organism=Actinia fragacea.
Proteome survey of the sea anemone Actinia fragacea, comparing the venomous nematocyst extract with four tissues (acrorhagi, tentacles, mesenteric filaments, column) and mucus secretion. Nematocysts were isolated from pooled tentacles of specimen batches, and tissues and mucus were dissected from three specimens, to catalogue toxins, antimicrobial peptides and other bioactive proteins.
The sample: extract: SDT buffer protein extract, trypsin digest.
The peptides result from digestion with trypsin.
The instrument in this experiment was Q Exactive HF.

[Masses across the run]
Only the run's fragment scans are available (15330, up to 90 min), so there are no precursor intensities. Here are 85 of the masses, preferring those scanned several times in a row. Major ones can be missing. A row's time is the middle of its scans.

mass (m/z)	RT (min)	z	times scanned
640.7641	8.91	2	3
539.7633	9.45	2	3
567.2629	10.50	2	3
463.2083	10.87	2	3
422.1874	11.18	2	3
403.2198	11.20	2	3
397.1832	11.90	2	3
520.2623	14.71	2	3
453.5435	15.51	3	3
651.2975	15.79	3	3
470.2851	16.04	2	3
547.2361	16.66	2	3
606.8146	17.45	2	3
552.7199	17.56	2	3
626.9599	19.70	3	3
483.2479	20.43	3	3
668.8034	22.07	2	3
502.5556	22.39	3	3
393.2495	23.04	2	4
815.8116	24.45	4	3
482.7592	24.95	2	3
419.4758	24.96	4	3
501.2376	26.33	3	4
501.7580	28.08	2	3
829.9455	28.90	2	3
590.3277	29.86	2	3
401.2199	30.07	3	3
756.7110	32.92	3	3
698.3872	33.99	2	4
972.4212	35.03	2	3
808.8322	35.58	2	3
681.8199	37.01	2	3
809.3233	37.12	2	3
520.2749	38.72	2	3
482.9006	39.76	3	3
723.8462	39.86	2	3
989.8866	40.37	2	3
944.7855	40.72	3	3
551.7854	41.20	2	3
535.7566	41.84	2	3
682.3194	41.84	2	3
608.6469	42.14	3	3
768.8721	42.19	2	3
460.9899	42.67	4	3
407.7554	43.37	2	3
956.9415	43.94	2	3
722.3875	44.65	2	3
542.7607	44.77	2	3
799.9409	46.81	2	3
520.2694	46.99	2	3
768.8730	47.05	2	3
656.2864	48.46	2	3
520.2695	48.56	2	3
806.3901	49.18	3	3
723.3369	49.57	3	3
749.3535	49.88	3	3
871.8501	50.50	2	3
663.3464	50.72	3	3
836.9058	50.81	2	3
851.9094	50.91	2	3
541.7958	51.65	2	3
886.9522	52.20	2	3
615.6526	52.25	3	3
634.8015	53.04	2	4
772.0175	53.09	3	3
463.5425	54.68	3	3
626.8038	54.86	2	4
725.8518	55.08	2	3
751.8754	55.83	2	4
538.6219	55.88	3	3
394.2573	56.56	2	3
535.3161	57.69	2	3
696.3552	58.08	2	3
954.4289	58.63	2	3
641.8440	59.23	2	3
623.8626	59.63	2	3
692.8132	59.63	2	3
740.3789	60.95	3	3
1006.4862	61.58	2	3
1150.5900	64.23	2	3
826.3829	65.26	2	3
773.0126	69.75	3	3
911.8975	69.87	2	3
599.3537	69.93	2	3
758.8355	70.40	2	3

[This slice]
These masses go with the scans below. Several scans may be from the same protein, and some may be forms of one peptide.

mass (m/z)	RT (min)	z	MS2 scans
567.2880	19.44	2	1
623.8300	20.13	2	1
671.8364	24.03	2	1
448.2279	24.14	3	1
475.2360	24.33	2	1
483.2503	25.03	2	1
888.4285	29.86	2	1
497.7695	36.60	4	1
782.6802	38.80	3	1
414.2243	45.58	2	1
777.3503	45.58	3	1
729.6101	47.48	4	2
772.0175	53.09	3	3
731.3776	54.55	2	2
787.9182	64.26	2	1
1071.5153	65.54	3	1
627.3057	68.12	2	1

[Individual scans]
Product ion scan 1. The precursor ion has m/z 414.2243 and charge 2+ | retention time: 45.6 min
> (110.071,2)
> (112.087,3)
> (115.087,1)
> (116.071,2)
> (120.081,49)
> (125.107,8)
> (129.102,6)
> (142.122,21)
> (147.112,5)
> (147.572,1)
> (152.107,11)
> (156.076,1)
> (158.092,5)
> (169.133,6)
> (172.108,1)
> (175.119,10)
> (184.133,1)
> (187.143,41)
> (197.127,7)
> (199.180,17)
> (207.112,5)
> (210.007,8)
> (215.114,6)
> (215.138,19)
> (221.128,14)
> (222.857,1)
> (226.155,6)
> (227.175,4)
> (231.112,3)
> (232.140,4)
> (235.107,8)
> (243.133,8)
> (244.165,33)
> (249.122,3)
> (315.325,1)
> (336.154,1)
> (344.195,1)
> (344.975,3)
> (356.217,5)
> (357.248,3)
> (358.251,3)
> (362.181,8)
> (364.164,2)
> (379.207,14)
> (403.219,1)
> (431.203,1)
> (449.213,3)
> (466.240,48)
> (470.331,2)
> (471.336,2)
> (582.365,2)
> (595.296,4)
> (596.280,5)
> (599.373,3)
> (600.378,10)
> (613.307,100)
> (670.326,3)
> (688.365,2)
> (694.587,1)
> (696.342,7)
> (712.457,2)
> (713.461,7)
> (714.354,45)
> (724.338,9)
Plausible peptides:
1. LTFSFGR (prob. 99%)
From: Fructose-bisphosphate aldolase (LOC116288771, A0A6P8H7K2, Actinia tenebrosa)
Fragment annotation: y1 = 175.119; y2 = 232.140; y3 = 379.207; y4 = 466.240; y5 = 613.307; y6 = 714.354; b2 = 215.138; y1-NH3 = 158.092; y2-NH3 = 215.114; y3-NH3 = 362.181; y4-NH3 = 449.213; y5-H2O = 595.296; y5-NH3 = 596.280; y6-H2O = 696.342; b2-H2O = 197.127; b3-H2O = 344.195; a2 = 187.143; int(FS-CO) = 207.112; int(TF-CO) = 221.128; int(TF-H2O) = 231.112; int(FS) = 235.107; int(TF) = 249.122; int(TFS) = 336.154; imm. R-NH3 = 112.087; imm. F = 120.081
Apparently also in the isolation window: IIELLPK (2+, m/z 413.28): y1 = 147.112; b2 = 227.175; y2 = 244.165; b3 = 356.217; y3 = 357.248; y4 = 470.331; y5 = 599.373; y6 = 712.457

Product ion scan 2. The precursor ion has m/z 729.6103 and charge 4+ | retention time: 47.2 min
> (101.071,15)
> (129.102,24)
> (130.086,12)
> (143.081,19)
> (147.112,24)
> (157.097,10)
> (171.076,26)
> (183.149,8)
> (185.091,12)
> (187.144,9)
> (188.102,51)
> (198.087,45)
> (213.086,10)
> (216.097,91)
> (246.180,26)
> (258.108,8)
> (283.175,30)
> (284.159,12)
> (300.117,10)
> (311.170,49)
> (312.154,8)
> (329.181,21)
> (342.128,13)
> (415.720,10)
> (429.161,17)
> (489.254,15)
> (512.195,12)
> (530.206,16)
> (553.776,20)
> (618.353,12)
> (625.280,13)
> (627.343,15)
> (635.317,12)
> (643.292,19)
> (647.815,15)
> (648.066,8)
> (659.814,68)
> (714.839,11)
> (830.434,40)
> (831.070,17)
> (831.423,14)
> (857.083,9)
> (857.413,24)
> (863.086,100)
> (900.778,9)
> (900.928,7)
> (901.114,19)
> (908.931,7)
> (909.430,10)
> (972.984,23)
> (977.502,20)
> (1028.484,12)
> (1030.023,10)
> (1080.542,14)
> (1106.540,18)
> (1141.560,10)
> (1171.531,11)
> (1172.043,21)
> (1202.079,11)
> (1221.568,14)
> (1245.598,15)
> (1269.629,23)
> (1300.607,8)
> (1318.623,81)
Plausible peptides:
1. NTLPSDETIKQELQPDEFPDRSEVK (prob. 99%)
From: Microtubule-associated protein futsch-like (LOC116298974, A0A6P8ICI1, Actinia tenebrosa)
Fragment annotation: y1 = 147.112; y2 = 246.180; y5 = 618.353; y7 = 830.434; y7++ = 415.720; y8 = 977.502; y8++ = 489.254; y9 = 1106.540; y9++ = 553.776; y10 = 1221.568; y11 = 1318.623; y11++ = 659.814; y15++ = 908.931; y16++ = 972.984; y20++ = 1202.079; y21++ = 1245.598; y22+++ = 863.086; y23+++ = 900.778; b2 = 216.097; b3 = 329.181; y1-H2O = 129.102; y1-NH3 = 130.086; y11-H2O = 1300.607; y12-H2O++ = 714.839; b2-H2O = 198.087; b3-H2O = 311.170; b3-NH3 = 312.154; a2 = 188.102; int(PS-CO) = 157.097; int(PS) = 185.091; int(PD) = 213.086; int(QE) = 258.108; int(PSD) = 300.117; int(PDE) = 342.128; int(PSDE) = 429.161; int(PSDET) = 530.206; int(PSDETI) = 643.292; imm. Q = 101.071; y23+++ isotope = 901.114; y15++ isotope = 909.430

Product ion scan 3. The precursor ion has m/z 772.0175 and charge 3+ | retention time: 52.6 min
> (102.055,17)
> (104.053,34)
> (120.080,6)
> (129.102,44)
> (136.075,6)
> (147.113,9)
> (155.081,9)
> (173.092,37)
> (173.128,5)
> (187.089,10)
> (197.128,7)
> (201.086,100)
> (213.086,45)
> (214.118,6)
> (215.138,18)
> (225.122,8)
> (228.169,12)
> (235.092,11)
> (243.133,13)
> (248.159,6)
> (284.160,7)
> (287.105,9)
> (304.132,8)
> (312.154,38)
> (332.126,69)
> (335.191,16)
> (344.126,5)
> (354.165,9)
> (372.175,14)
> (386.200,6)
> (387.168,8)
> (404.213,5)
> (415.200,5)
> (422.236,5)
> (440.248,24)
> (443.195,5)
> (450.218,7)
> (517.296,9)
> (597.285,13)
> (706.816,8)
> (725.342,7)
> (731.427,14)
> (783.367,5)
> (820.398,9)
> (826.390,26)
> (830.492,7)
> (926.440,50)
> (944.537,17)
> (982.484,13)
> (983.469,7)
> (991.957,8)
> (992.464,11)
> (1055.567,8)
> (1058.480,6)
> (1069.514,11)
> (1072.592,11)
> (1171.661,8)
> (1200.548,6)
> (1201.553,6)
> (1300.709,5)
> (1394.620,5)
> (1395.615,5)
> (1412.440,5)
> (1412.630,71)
Plausible peptides:
1. AEMMPDVKPDMSGVTQFDSTK (prob. 99%)
From: Microtubule-associated protein futsch-like (LOC116298974, A0A6P8ICI1, Actinia tenebrosa)
Fragment annotation: y1 = 147.113; y2 = 248.159; y3 = 335.191; y4 = 450.218; y5 = 597.285; y6 = 725.342; y7 = 826.390; y9 = 982.484; y10 = 1069.514; y11 = 1200.548; y13 = 1412.630; y13++ = 706.816; y15++ = 820.398; y17++ = 926.440; y18++ = 991.957; b2 = 201.086; b3 = 332.126; y1-H2O = 129.102; y13-H2O = 1394.620; y13-NH3 = 1395.615; b8-NH3++ = 443.195; a2 = 173.092; a3 = 304.132; int(PD) = 213.086; int(VK) = 228.169; int(PDV) = 312.154; int(MPD) = 344.126; int(GVTQ) = 386.200; int(PDVK) = 440.248; imm. E = 102.055; imm. M = 104.053; imm. F = 120.080; y18++ isotope = 992.464; y11 isotope = 1201.553

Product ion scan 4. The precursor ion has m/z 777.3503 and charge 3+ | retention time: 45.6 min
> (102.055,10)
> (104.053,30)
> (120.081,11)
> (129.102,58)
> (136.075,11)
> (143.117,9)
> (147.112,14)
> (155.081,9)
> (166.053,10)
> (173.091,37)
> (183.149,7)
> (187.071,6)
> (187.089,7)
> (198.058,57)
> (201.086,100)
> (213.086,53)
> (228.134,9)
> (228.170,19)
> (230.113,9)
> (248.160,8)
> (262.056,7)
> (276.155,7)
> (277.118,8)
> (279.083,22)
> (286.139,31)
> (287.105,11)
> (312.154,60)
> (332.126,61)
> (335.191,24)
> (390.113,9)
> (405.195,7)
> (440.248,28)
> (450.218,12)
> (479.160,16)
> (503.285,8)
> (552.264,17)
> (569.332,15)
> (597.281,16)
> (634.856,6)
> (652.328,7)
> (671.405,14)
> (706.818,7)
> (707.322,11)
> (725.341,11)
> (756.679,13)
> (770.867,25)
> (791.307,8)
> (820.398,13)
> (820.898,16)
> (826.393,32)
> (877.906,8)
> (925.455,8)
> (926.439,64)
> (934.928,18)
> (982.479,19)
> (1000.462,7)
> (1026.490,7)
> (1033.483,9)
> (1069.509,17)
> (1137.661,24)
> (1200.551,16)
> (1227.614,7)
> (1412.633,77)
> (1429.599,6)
Compared with scan 3, the neutral mass is about 16.00 Da heavier. Recurring here: scan 3's y7, y9, y10, y11, y13, y13++, y15++ and y17++.
Plausible peptides:
1. AEMM(ox)PDVKPDMSGVTQFDSTK (prob. 98%)
From: Microtubule-associated protein futsch-like (LOC116298974, A0A6P8ICI1, Actinia tenebrosa)
Fragment annotation: y1 = 147.112; y2 = 248.160; y3 = 335.191; y4 = 450.218; y5 = 597.281; y6 = 725.341; y7 = 826.393; y8 = 925.455; y9 = 982.479; y10 = 1069.509; y11 = 1200.551; y13 = 1412.633; y13++ = 706.818; y14++ = 770.867; y15++ = 820.398; y16++ = 877.906; y17++ = 926.439; b2 = 201.086; b3 = 332.126; b4 = 479.160; y1-H2O = 129.102; a2 = 173.091; int(PD) = 213.086; int(VK) = 228.170; int(TQ) = 230.113; int(MM(ox)) = 279.083; int(PDV) = 312.154; int(PDVK) = 440.248; int(PDVKPD) = 652.328; imm. E = 102.055; imm. M = 104.053; imm. F = 120.081; y13++ isotope = 707.322; y15++ isotope = 820.898

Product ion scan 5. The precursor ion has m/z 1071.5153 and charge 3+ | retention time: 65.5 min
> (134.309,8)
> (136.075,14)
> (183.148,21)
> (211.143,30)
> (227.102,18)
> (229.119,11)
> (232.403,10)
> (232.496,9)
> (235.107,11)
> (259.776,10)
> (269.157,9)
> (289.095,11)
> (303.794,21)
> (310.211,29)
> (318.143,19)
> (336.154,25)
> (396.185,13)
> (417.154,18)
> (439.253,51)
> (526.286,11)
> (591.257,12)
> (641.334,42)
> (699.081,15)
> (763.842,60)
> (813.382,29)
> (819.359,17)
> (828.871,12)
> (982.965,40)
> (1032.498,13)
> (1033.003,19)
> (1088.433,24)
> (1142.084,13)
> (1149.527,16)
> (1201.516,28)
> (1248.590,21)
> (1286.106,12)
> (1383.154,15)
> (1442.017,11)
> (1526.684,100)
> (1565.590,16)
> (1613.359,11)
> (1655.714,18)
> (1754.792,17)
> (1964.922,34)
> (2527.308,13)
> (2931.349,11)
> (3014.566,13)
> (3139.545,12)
Plausible peptides:
1. YATIC(cam)QQNGIVPIVEPEVLC(cam)DGDHSLER (prob. 90%)
From: Fructose-bisphosphate aldolase (LOC116288771, A0A6P8H7K2, Actinia tenebrosa)
Fragment annotation: y5 = 641.334; y7 = 813.382; y9 = 1088.433; y10 = 1201.516; y13 = 1526.684; y13++ = 763.842; y14 = 1655.714; y15 = 1754.792; y17 = 1964.922; y17++ = 982.965; y18++ = 1032.498; b2 = 235.107; b3 = 336.154; b10 = 1149.527; b11 = 1248.590; y14-H2O++ = 819.359; b3-H2O = 318.143; b5-H2O = 591.257; int(PI-CO) = 183.148; int(PI) = 211.143; int(EP) = 227.102; int(VE) = 229.119; int(C(cam)Q) = 289.095; int(IVP) = 310.211; int(C(cam)QQ) = 417.154; int(PIVE) = 439.253; imm. Y = 136.075; y18++ isotope = 1033.003

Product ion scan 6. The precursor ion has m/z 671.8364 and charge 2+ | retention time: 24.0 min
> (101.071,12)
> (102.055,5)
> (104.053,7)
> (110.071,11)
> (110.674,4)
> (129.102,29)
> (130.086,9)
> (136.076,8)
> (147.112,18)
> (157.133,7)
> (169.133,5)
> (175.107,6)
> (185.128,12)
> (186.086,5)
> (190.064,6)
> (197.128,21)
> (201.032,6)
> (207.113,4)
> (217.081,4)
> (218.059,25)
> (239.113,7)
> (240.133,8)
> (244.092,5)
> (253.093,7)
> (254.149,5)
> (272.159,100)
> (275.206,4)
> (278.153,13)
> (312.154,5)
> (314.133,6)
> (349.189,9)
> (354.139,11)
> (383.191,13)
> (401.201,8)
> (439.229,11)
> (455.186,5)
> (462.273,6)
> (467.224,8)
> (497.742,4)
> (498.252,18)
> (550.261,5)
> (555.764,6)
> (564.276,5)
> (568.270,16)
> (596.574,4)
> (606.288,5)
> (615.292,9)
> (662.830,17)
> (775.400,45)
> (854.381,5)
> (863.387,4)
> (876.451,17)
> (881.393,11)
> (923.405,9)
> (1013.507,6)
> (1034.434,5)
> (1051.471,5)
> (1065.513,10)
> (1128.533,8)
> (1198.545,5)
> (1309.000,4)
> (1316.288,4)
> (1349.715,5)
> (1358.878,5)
Plausible peptides:
1. ITDHTPSELAMK (prob. 99%)
From: Fructose-bisphosphate aldolase (LOC116288771, A0A6P8H7K2, Actinia tenebrosa)
Fragment annotation: y1 = 147.112; y2 = 278.153; y3 = 349.189; y4 = 462.273; y7 = 775.400; y8 = 876.451; y9 = 1013.507; y10 = 1128.533; y11++ = 615.292; b4 = 467.224; b5 = 568.270; b8 = 881.393; b9++ = 497.742; b10 = 1065.513; y1-H2O = 129.102; y1-NH3 = 130.086; y9-H2O++ = 498.252; y10-H2O++ = 555.764; y11-H2O++ = 606.288; b2-H2O = 197.128; b3-H2O = 312.154; b5-H2O = 550.261; b8-H2O = 863.387; a4 = 439.229; p-H2O++ = 662.830; int(LA-CO) = 157.133; int(LA) = 185.128; int(TD) = 217.081; int(HT) = 239.113; int(DH) = 253.093; int(PSE) = 314.133; int(TDH) = 354.139; int(SELA) = 401.201; int(TDHT) = 455.186; imm. E = 102.055; imm. M = 104.053; imm. H = 110.071

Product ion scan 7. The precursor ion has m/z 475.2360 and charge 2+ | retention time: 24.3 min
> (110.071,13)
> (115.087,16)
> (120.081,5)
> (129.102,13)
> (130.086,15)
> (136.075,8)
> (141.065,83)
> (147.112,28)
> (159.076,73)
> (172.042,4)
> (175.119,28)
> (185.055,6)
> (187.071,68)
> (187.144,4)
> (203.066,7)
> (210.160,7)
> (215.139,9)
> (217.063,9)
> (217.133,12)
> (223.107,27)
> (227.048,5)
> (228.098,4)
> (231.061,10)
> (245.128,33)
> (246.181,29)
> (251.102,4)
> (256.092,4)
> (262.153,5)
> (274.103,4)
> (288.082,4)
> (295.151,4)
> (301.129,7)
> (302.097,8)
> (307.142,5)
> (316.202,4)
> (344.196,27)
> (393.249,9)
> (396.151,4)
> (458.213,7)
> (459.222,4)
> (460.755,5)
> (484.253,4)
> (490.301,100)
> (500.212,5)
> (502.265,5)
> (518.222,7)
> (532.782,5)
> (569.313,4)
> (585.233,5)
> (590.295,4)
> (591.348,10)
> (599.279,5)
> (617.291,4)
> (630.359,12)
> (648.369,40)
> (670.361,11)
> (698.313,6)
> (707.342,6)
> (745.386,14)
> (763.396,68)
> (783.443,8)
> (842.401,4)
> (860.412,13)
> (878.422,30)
Plausible peptides:
1. ADDGTPFVK (prob. 99%)
From: Fructose-bisphosphate aldolase (LOC116288771, A0A6P8H7K2, Actinia tenebrosa)
Fragment annotation: y1 = 147.112; y2 = 246.181; y3 = 393.249; y4 = 490.301; y5 = 591.348; y6 = 648.369; y7 = 763.396; y8 = 878.422; b2 = 187.071; b3 = 302.097; y1-H2O = 129.102; y1-NH3 = 130.086; y6-H2O = 630.359; y7-H2O = 745.386; y8-H2O = 860.412; a2 = 159.076; a3 = 274.103; int(DD-CO) = 203.066; int(PF-CO) = 217.133; int(DD) = 231.061; int(PF) = 245.128; int(DDG) = 288.082; int(PFV) = 344.196; imm. F = 120.081

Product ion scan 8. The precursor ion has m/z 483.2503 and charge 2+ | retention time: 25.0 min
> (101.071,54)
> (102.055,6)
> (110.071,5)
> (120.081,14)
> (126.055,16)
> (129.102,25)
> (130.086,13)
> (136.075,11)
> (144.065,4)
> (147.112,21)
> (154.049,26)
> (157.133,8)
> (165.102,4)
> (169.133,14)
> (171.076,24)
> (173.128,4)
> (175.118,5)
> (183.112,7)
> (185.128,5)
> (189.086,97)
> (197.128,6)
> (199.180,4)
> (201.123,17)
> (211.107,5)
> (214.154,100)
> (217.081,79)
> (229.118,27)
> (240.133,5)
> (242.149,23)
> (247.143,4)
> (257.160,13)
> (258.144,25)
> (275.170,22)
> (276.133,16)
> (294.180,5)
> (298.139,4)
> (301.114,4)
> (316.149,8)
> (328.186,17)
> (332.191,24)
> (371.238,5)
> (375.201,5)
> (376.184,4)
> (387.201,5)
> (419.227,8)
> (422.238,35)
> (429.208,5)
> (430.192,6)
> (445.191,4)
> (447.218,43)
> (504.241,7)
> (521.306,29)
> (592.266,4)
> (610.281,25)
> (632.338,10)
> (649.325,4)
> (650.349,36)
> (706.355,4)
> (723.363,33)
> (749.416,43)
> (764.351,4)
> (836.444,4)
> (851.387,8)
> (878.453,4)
Plausible peptides:
1. SEVEVFQK (prob. 99%)
From: Microtubule-associated protein futsch-like (LOC116298974, A0A6P8ICI1, Actinia tenebrosa)
Fragment annotation: y1 = 147.112; y2 = 275.170; y3 = 422.238; y4 = 521.306; y5 = 650.349; y6 = 749.416; y7 = 878.453; b2 = 217.081; b3 = 316.149; b4 = 445.191; y1-H2O = 129.102; y1-NH3 = 130.086; y2-H2O = 257.160; y2-NH3 = 258.144; y5-H2O = 632.338; b3-H2O = 298.139; a2 = 189.086; int(EV-CO) = 201.123; int(EV-H2O) = 211.107; int(EV) = 229.118; int(VF) = 247.143; int(FQ) = 276.133; int(VEV) = 328.186; int(VFQ) = 375.201; int(EVF) = 376.184; int(EVFQ) = 504.241; imm. Q = 101.071; imm. E = 102.055; imm. F = 120.081

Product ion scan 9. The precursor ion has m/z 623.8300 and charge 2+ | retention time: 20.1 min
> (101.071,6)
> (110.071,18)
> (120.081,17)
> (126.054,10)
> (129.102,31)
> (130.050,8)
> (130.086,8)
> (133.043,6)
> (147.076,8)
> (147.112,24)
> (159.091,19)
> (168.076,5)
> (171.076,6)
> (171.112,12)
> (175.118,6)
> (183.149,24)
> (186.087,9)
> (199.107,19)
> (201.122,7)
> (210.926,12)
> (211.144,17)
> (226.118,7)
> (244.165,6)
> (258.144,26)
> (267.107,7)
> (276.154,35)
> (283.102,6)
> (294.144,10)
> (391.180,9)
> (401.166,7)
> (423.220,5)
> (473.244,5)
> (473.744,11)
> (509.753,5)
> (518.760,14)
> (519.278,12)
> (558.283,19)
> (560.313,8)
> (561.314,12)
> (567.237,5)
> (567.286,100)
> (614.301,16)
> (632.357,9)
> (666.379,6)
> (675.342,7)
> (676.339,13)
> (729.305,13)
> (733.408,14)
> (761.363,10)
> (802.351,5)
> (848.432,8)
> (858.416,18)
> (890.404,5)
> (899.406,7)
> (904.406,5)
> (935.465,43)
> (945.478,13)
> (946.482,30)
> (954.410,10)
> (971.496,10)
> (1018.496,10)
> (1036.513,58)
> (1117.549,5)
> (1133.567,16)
Plausible peptides:
1. LPTSDTIKDEK (prob. 99%)
From: Microtubule-associated protein futsch-like (LOC116298974, A0A6P8ICI1, Actinia tenebrosa)
Fragment annotation: y1 = 147.112; y2 = 276.154; y3 = 391.180; y4 = 519.278; y5 = 632.357; y6 = 733.408; y7 = 848.432; y8 = 935.465; y9 = 1036.513; y9++ = 518.760; y10 = 1133.567; y10++ = 567.286; b2 = 211.144; b9 = 971.496; y1-H2O = 129.102; y1-NH3 = 130.086; y2-H2O = 258.144; y9-H2O = 1018.496; y9-H2O++ = 509.753; y10-H2O++ = 558.283; a2 = 183.149; int(PT-CO) = 171.112; int(PT) = 199.107; int(PTSD) = 401.166

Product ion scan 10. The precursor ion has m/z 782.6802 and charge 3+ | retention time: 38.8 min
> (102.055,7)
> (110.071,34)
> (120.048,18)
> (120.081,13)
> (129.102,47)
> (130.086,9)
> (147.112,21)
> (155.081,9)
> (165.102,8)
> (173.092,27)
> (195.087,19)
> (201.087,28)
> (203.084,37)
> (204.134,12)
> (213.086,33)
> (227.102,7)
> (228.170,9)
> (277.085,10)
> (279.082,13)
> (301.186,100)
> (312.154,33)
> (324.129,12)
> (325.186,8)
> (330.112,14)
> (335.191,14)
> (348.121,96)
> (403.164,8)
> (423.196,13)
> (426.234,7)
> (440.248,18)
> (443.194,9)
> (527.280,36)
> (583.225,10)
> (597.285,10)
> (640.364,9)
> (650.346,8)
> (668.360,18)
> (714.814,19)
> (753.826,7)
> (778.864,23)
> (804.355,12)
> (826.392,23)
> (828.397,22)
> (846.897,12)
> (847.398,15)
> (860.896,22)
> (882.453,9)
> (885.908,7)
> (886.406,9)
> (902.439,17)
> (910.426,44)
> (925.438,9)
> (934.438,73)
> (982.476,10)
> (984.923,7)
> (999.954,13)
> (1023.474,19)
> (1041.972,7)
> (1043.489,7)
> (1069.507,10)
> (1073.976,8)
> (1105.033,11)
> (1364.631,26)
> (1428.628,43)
Compared with scan 4, this peptide measures about 15.99 Da heavier. The peaks in common include scan 4's b2, y1, y3, y5, y7, y9 and y10. Shifted by that mass, divided by the ion's charge: scan 4's b3 to 348.121, y13 to 1428.628, y13++ to 714.814, y14++ to 778.864, y15++ to 828.397.
Plausible peptides:
1. AEM(ox)MPDVKPDM(ox)SGVTQFDSTK (prob. 99%)
From: Microtubule-associated protein futsch-like (LOC116298974, A0A6P8ICI1, Actinia tenebrosa)
Fragment annotation: y1 = 147.112; y3 = 335.191; y5 = 597.285; y7 = 826.392; y9 = 982.476; y10 = 1069.507; y13 = 1428.628; y13++ = 714.814; y14++ = 778.864; y15++ = 828.397; y16++ = 885.908; y17++ = 934.438; y18++ = 999.954; b2 = 201.087; b3 = 348.121; y1-H2O = 129.102; y1-NH3 = 130.086; y13-CH4SO = 1364.631; y17-CH4SO++ = 902.439; y17-H2O++ = 925.438; b3-H2O = 330.112; a2 = 173.092; int(PDV) = 312.154; int(PDVK) = 440.248; int(MPDV) = 443.194; imm. E = 102.055; imm. F = 120.081; y16++ isotope = 886.406

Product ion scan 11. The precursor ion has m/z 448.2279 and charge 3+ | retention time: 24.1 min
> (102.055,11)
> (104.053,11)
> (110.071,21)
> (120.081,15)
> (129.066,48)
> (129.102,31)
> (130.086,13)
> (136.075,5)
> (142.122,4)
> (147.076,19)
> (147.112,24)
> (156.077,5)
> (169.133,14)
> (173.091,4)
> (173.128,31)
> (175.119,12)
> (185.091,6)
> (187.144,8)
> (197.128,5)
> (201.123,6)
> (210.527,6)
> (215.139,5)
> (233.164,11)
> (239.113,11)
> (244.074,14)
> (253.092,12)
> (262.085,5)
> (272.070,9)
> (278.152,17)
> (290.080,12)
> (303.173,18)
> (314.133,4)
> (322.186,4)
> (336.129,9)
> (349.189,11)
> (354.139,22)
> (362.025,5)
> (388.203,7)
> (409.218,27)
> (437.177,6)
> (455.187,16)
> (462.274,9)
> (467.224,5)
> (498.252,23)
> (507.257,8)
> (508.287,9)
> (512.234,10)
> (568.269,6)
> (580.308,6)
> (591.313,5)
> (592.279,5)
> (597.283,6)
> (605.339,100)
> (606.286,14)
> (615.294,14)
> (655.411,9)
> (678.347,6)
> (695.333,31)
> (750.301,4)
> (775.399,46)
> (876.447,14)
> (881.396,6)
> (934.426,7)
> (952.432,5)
Same neutral mass as scan 6, in a different charge state and at about the same time. The peaks in common include that scan's b8, y1, y2, y3, y4, y7, y8 and y11++.
Plausible peptides:
1. ITDHTPSELAMK (prob. 99%)
From: Fructose-bisphosphate aldolase (LOC116288771, A0A6P8H7K2, Actinia tenebrosa)
Fragment annotation: y1 = 147.112; y2 = 278.152; y3 = 349.189; y4 = 462.274; y5 = 591.313; y6 = 678.347; y7 = 775.399; y7++ = 388.203; y8 = 876.447; y9++ = 507.257; y11++ = 615.294; b2 = 215.139; b4 = 467.224; b5 = 568.269; b8 = 881.396; y1-H2O = 129.102; y1-NH3 = 130.086; y9-H2O++ = 498.252; y11-H2O++ = 606.286; b2-H2O = 197.128; a2 = 187.144; int(PSE) = 314.133; int(TDH-H2O) = 336.129; int(TDH) = 354.139; int(TDHT) = 455.187; imm. E = 102.055; imm. M = 104.053; imm. H = 110.071

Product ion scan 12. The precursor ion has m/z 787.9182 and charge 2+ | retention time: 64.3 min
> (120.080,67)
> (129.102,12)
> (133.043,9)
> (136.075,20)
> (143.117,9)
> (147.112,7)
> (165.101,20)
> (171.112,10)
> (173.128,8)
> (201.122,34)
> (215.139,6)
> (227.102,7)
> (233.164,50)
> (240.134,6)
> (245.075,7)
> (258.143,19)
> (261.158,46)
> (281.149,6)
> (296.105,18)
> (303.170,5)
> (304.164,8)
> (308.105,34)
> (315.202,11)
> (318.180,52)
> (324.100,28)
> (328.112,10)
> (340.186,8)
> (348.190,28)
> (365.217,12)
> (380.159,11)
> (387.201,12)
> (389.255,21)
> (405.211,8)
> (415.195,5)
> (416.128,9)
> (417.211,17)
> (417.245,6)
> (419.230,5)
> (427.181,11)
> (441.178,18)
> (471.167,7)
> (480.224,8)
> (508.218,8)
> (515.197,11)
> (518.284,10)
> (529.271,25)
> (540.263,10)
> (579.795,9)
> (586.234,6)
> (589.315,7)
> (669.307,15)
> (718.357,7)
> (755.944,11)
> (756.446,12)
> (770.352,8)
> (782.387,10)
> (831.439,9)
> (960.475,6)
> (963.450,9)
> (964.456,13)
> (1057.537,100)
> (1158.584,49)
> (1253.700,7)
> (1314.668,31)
Plausible peptides:
1. LFGVTPEIEAEIEK (prob. 99%)
From: ATP synthase-coupling factor 6, mitochondrial-like (LOC116295973, A0A6P8HWS3, Actinia tenebrosa)
Fragment annotation: y1 = 147.112; y4 = 518.284; y5 = 589.315; y6 = 718.357; y7 = 831.439; y8 = 960.475; y9++ = 529.271; y10 = 1158.584; y10++ = 579.795; y12 = 1314.668; b2 = 261.158; b3 = 318.180; b4 = 417.245; y1-H2O = 129.102; y2-H2O = 258.143; a2 = 233.164; a4 = 389.255; int(VT-CO) = 173.128; int(VT) = 201.122; int(PE) = 227.102; int(FGV) = 304.164; int(PEI) = 340.186; int(FGVT) = 405.211; int(PEIEA) = 540.263; int(PEIEAE) = 669.307; imm. F = 120.080

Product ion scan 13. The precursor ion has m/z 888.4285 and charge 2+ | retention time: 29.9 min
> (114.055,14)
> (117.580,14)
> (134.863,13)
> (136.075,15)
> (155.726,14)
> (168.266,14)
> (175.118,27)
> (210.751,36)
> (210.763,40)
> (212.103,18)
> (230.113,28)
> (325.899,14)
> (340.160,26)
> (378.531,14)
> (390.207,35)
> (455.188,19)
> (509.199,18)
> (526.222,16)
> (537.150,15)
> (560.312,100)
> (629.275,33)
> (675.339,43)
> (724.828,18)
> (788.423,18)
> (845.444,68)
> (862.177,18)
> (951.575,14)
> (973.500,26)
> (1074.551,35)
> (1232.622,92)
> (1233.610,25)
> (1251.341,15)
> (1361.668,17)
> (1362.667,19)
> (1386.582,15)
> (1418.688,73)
Plausible peptides:
1. AGTQGEGTTQGLDGLSQR (prob. 99%)
From: Fructose-bisphosphate aldolase (LOC116288771, A0A6P8H7K2, Actinia tenebrosa)
Fragment annotation: y1 = 175.118; y3 = 390.207; y5 = 560.312; y6 = 675.339; y7 = 788.423; y8 = 845.444; y9 = 973.500; y10 = 1074.551; y12 = 1232.622; y13 = 1361.668; y14 = 1418.688; b3 = 230.113; b3-H2O = 212.103; b4-H2O = 340.160; b6-H2O = 526.222; y13 isotope = 1362.667

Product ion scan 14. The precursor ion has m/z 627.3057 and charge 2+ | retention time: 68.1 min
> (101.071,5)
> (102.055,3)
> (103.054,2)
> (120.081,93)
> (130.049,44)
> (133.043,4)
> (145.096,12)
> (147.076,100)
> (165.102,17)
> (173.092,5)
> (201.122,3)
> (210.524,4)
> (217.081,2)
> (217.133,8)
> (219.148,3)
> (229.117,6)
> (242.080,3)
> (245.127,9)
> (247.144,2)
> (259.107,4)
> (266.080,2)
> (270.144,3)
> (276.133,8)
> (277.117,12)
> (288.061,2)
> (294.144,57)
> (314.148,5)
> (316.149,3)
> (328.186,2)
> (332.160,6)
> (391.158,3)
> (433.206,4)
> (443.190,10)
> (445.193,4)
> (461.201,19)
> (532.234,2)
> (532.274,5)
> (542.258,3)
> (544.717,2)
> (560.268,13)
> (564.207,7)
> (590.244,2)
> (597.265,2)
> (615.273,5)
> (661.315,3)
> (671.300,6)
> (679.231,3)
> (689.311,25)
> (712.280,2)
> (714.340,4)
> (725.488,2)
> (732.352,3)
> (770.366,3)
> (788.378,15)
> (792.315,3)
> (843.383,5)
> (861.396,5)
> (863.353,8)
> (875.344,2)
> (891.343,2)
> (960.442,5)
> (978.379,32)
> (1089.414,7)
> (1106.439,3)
Plausible peptides:
1. TAPFSEVEVFQ (prob. 99%)
From: Microtubule-associated protein futsch-like (LOC116298974, A0A6P8ICI1, Actinia tenebrosa)
Fragment annotation: y1 = 147.076; y2 = 294.144; b2 = 173.092; b3 = 270.144; b7 = 732.352; b8 = 861.396; y1-NH3 = 130.049; y2-H2O = 276.133; y2-NH3 = 277.117; b6-H2O = 615.273; b7-H2O = 714.340; b8-H2O = 843.383; a2 = 145.096; int(EV-CO) = 201.122; int(SE) = 217.081; int(PF-CO) = 217.133; int(VF-CO) = 219.148; int(EV) = 229.117; int(PF) = 245.127; int(VF) = 247.144; int(PFS-H2O) = 314.148; int(SEV) = 316.149; int(VEV) = 328.186; int(PFS) = 332.160; int(SEVE) = 445.193; int(PFSE) = 461.201; int(PFSEV) = 560.268; int(PFSEVE) = 689.311; imm. Q = 101.071; imm. E = 102.055; imm. F = 120.081

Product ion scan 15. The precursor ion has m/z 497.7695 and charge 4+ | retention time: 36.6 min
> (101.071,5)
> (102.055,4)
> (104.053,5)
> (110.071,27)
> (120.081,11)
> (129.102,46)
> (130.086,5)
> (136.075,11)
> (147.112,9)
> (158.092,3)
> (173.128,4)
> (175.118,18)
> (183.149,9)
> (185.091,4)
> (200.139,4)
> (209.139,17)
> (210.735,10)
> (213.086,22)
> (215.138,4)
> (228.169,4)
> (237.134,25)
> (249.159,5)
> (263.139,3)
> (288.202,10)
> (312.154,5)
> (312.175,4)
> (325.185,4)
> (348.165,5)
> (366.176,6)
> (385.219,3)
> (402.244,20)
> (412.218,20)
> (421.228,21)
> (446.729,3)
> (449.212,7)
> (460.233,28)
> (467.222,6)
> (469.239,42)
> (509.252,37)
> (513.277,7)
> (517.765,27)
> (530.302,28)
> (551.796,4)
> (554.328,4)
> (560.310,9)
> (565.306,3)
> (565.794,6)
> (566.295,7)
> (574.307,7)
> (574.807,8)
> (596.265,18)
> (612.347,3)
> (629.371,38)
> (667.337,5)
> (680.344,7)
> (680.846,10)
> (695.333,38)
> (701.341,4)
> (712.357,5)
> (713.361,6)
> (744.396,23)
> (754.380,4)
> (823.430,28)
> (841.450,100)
Plausible peptides:
1. HVETEVKNPLPDVQNIR (prob. 99%)
From: Microtubule-associated protein futsch-like (LOC116298974, A0A6P8ICI1, Actinia tenebrosa)
Fragment annotation: y1 = 175.118; y2 = 288.202; y3 = 402.244; y4 = 530.302; y5 = 629.371; y6 = 744.396; y7 = 841.450; y7++ = 421.228; b2 = 237.134; b3 = 366.176; b4 = 467.222; b5 = 596.265; b6 = 695.333; b7 = 823.430; b7++ = 412.218; b8++ = 469.239; b9++ = 517.765; b10++ = 574.307; b12++ = 680.344; y1-NH3 = 158.092; y3-NH3 = 385.219; y4-NH3 = 513.277; y5-NH3 = 612.347; y10-NH3++ = 574.807; b4-H2O = 449.212; b8-H2O++ = 460.233; b9-NH3++ = 509.252; b10-H2O++ = 565.306; b10-NH3++ = 565.794; a2 = 209.139; a6 = 667.337; int(PD-CO) = 185.091; int(PD) = 213.086; int(VK) = 228.169; int(PDV) = 312.154; int(NPL) = 325.185; imm. Q = 101.071; imm. E = 102.055; imm. H = 110.071; b10-NH3++ isotope = 566.295; b12++ isotope = 680.846

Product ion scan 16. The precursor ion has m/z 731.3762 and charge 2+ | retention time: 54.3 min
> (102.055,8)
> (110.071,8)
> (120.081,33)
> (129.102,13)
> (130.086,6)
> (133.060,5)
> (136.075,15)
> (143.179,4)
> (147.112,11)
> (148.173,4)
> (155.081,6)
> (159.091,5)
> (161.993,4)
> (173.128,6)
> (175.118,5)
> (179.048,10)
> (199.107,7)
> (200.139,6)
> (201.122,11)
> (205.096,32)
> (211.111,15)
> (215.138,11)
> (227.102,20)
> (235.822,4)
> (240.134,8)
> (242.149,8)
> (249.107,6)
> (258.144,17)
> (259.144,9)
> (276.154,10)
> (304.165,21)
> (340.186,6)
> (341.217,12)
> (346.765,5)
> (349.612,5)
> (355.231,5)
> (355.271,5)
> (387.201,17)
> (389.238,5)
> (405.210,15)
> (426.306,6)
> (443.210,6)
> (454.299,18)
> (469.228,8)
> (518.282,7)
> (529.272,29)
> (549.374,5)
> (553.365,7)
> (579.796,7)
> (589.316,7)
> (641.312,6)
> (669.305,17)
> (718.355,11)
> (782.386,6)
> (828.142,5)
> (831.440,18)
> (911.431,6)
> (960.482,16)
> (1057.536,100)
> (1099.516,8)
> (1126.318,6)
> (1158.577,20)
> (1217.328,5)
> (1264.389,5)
Relative to scan 12, the neutral mass is about 113.08 Da lighter. Recurring here: scan 12's y4, y5, y6, y7, y8, y9++, y10 and y10++. Shifted by that mass: scan 12's b3 to 205.096 (b2 here), b4 to 304.165 (b3 here).
Plausible peptides:
1. FGVTPEIEAEIEK (prob. 99%)
From: ATP synthase-coupling factor 6, mitochondrial-like (LOC116295973, A0A6P8HWS3, Actinia tenebrosa)
Fragment annotation: y1 = 147.112; y2 = 276.154; y3 = 389.238; y4 = 518.282; y5 = 589.316; y6 = 718.355; y7 = 831.440; y8 = 960.482; y9 = 1057.536; y9++ = 529.272; y10 = 1158.577; y10++ = 579.796; b2 = 205.096; b3 = 304.165; b4 = 405.210; y1-H2O = 129.102; y1-NH3 = 130.086; y2-H2O = 258.144; b4-H2O = 387.201; int(VT-CO) = 173.128; int(TP) = 199.107; int(VT) = 201.122; int(PE) = 227.102; int(PEI) = 340.186; int(EIEA) = 443.210; int(PEIE) = 469.228; int(PEIEAE) = 669.305; imm. E = 102.055; imm. F = 120.081

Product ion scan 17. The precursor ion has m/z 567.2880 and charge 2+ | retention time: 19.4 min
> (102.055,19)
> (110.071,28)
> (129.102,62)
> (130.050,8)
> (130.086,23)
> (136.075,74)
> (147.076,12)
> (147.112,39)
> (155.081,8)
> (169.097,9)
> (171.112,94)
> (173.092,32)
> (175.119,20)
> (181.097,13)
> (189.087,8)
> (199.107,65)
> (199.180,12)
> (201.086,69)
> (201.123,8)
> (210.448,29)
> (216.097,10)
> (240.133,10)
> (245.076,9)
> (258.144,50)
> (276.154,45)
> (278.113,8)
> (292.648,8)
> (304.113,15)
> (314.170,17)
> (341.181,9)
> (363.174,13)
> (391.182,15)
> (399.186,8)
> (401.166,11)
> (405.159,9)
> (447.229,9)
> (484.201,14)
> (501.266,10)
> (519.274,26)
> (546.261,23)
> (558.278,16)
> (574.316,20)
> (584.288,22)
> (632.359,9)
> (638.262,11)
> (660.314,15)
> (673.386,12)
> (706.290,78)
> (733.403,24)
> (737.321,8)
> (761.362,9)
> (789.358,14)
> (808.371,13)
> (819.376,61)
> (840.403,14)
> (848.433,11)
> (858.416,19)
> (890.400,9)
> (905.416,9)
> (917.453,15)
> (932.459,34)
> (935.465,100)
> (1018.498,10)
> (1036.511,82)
Against scan 9, the neutral mass is about 113.08 Da lighter. The peaks in common include scan 9's y2, y3, y4, y5, y6, y7, y8 and y9. Moved by the same mass: scan 9's b9 to 858.416 (b8 here).
Plausible peptides:
1. PTSDTIKDEK (prob. 99%)
From: Microtubule-associated protein futsch-like (LOC116298974, A0A6P8ICI1, Actinia tenebrosa)
Fragment annotation: y1 = 147.112; y2 = 276.154; y3 = 391.182; y4 = 519.274; y5 = 632.359; y6 = 733.403; y7 = 848.433; y8 = 935.465; y9 = 1036.511; b2 = 199.107; b4 = 401.166; b8 = 858.416; y1-H2O = 129.102; y1-NH3 = 130.086; y4-H2O = 501.266; y8-H2O = 917.453; y9-H2O = 1018.498; b2-H2O = 181.097; b5-H2O = 484.201; b8-H2O = 840.403; a2 = 171.112; a3 = 258.144; p-H2O++ = 558.278; int(TS) = 189.087; int(DE) = 245.076; int(TSD) = 304.113; int(TSDT) = 405.159; imm. E = 102.055

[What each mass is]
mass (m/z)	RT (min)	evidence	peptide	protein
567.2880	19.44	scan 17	PTSDTIKDEK	Microtubule-associated protein futsch-like (A0A6P8ICI1)
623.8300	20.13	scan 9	LPTSDTIKDEK	Microtubule-associated protein futsch-like (A0A6P8ICI1)
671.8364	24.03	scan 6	ITDHTPSELAMK	Fructose-bisphosphate aldolase (A0A6P8H7K2)
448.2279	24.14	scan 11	ITDHTPSELAMK	Fructose-bisphosphate aldolase (A0A6P8H7K2)
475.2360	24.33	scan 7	ADDGTPFVK	Fructose-bisphosphate aldolase (A0A6P8H7K2)
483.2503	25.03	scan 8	SEVEVFQK	Microtubule-associated protein futsch-like (A0A6P8ICI1)
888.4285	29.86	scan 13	AGTQGEGTTQGLDGLSQR	Fructose-bisphosphate aldolase (A0A6P8H7K2)
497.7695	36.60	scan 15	HVETEVKNPLPDVQNIR	Microtubule-associated protein futsch-like (A0A6P8ICI1)
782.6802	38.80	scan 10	AEM(ox)MPDVKPDM(ox)SGVTQFDSTK	Microtubule-associated protein futsch-like (A0A6P8ICI1)
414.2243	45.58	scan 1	LTFSFGR	Fructose-bisphosphate aldolase (A0A6P8H7K2)
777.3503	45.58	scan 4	AEMM(ox)PDVKPDMSGVTQFDSTK	Microtubule-associated protein futsch-like (A0A6P8ICI1)
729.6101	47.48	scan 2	NTLPSDETIKQELQPDEFPDRSEVK	Microtubule-associated protein futsch-like (A0A6P8ICI1)
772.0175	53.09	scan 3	AEMMPDVKPDMSGVTQFDSTK	Microtubule-associated protein futsch-like (A0A6P8ICI1)
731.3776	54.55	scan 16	FGVTPEIEAEIEK	ATP synthase-coupling factor 6, mitochondrial-like (A0A6P8HWS3)
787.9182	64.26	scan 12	LFGVTPEIEAEIEK	ATP synthase-coupling factor 6, mitochondrial-like (A0A6P8HWS3)
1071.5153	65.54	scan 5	YATIC(cam)QQNGIVPIVEPEVLC(cam)DGDHSLER	Fructose-bisphosphate aldolase (A0A6P8H7K2)
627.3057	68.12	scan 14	TAPFSEVEVFQ	Microtubule-associated protein futsch-like (A0A6P8ICI1)

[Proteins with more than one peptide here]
- Scans 1, 5, 6, 7, 11 and 13: 5 peptides of Fructose-bisphosphate aldolase (LOC116288771, A0A6P8H7K2, Actinia tenebrosa). These scans cover residues 85-93, 114-131, 151-162, 171-198 and 295-301 of its 359 residues.
- Scans 2, 3, 4, 8, 9, 10, 14, 15 and 17: 7 peptides of Microtubule-associated protein futsch-like (LOC116298974, A0A6P8ICI1, Actinia tenebrosa). These scans cover residues 28-52, 70-80, 82-93 and 98-135 of its 348 residues.
- Scans 12 and 16: 2 peptides of ATP synthase-coupling factor 6, mitochondrial-like (LOC116295973, A0A6P8HWS3, Actinia tenebrosa). These scans cover residues 64-77 of its 102 residues.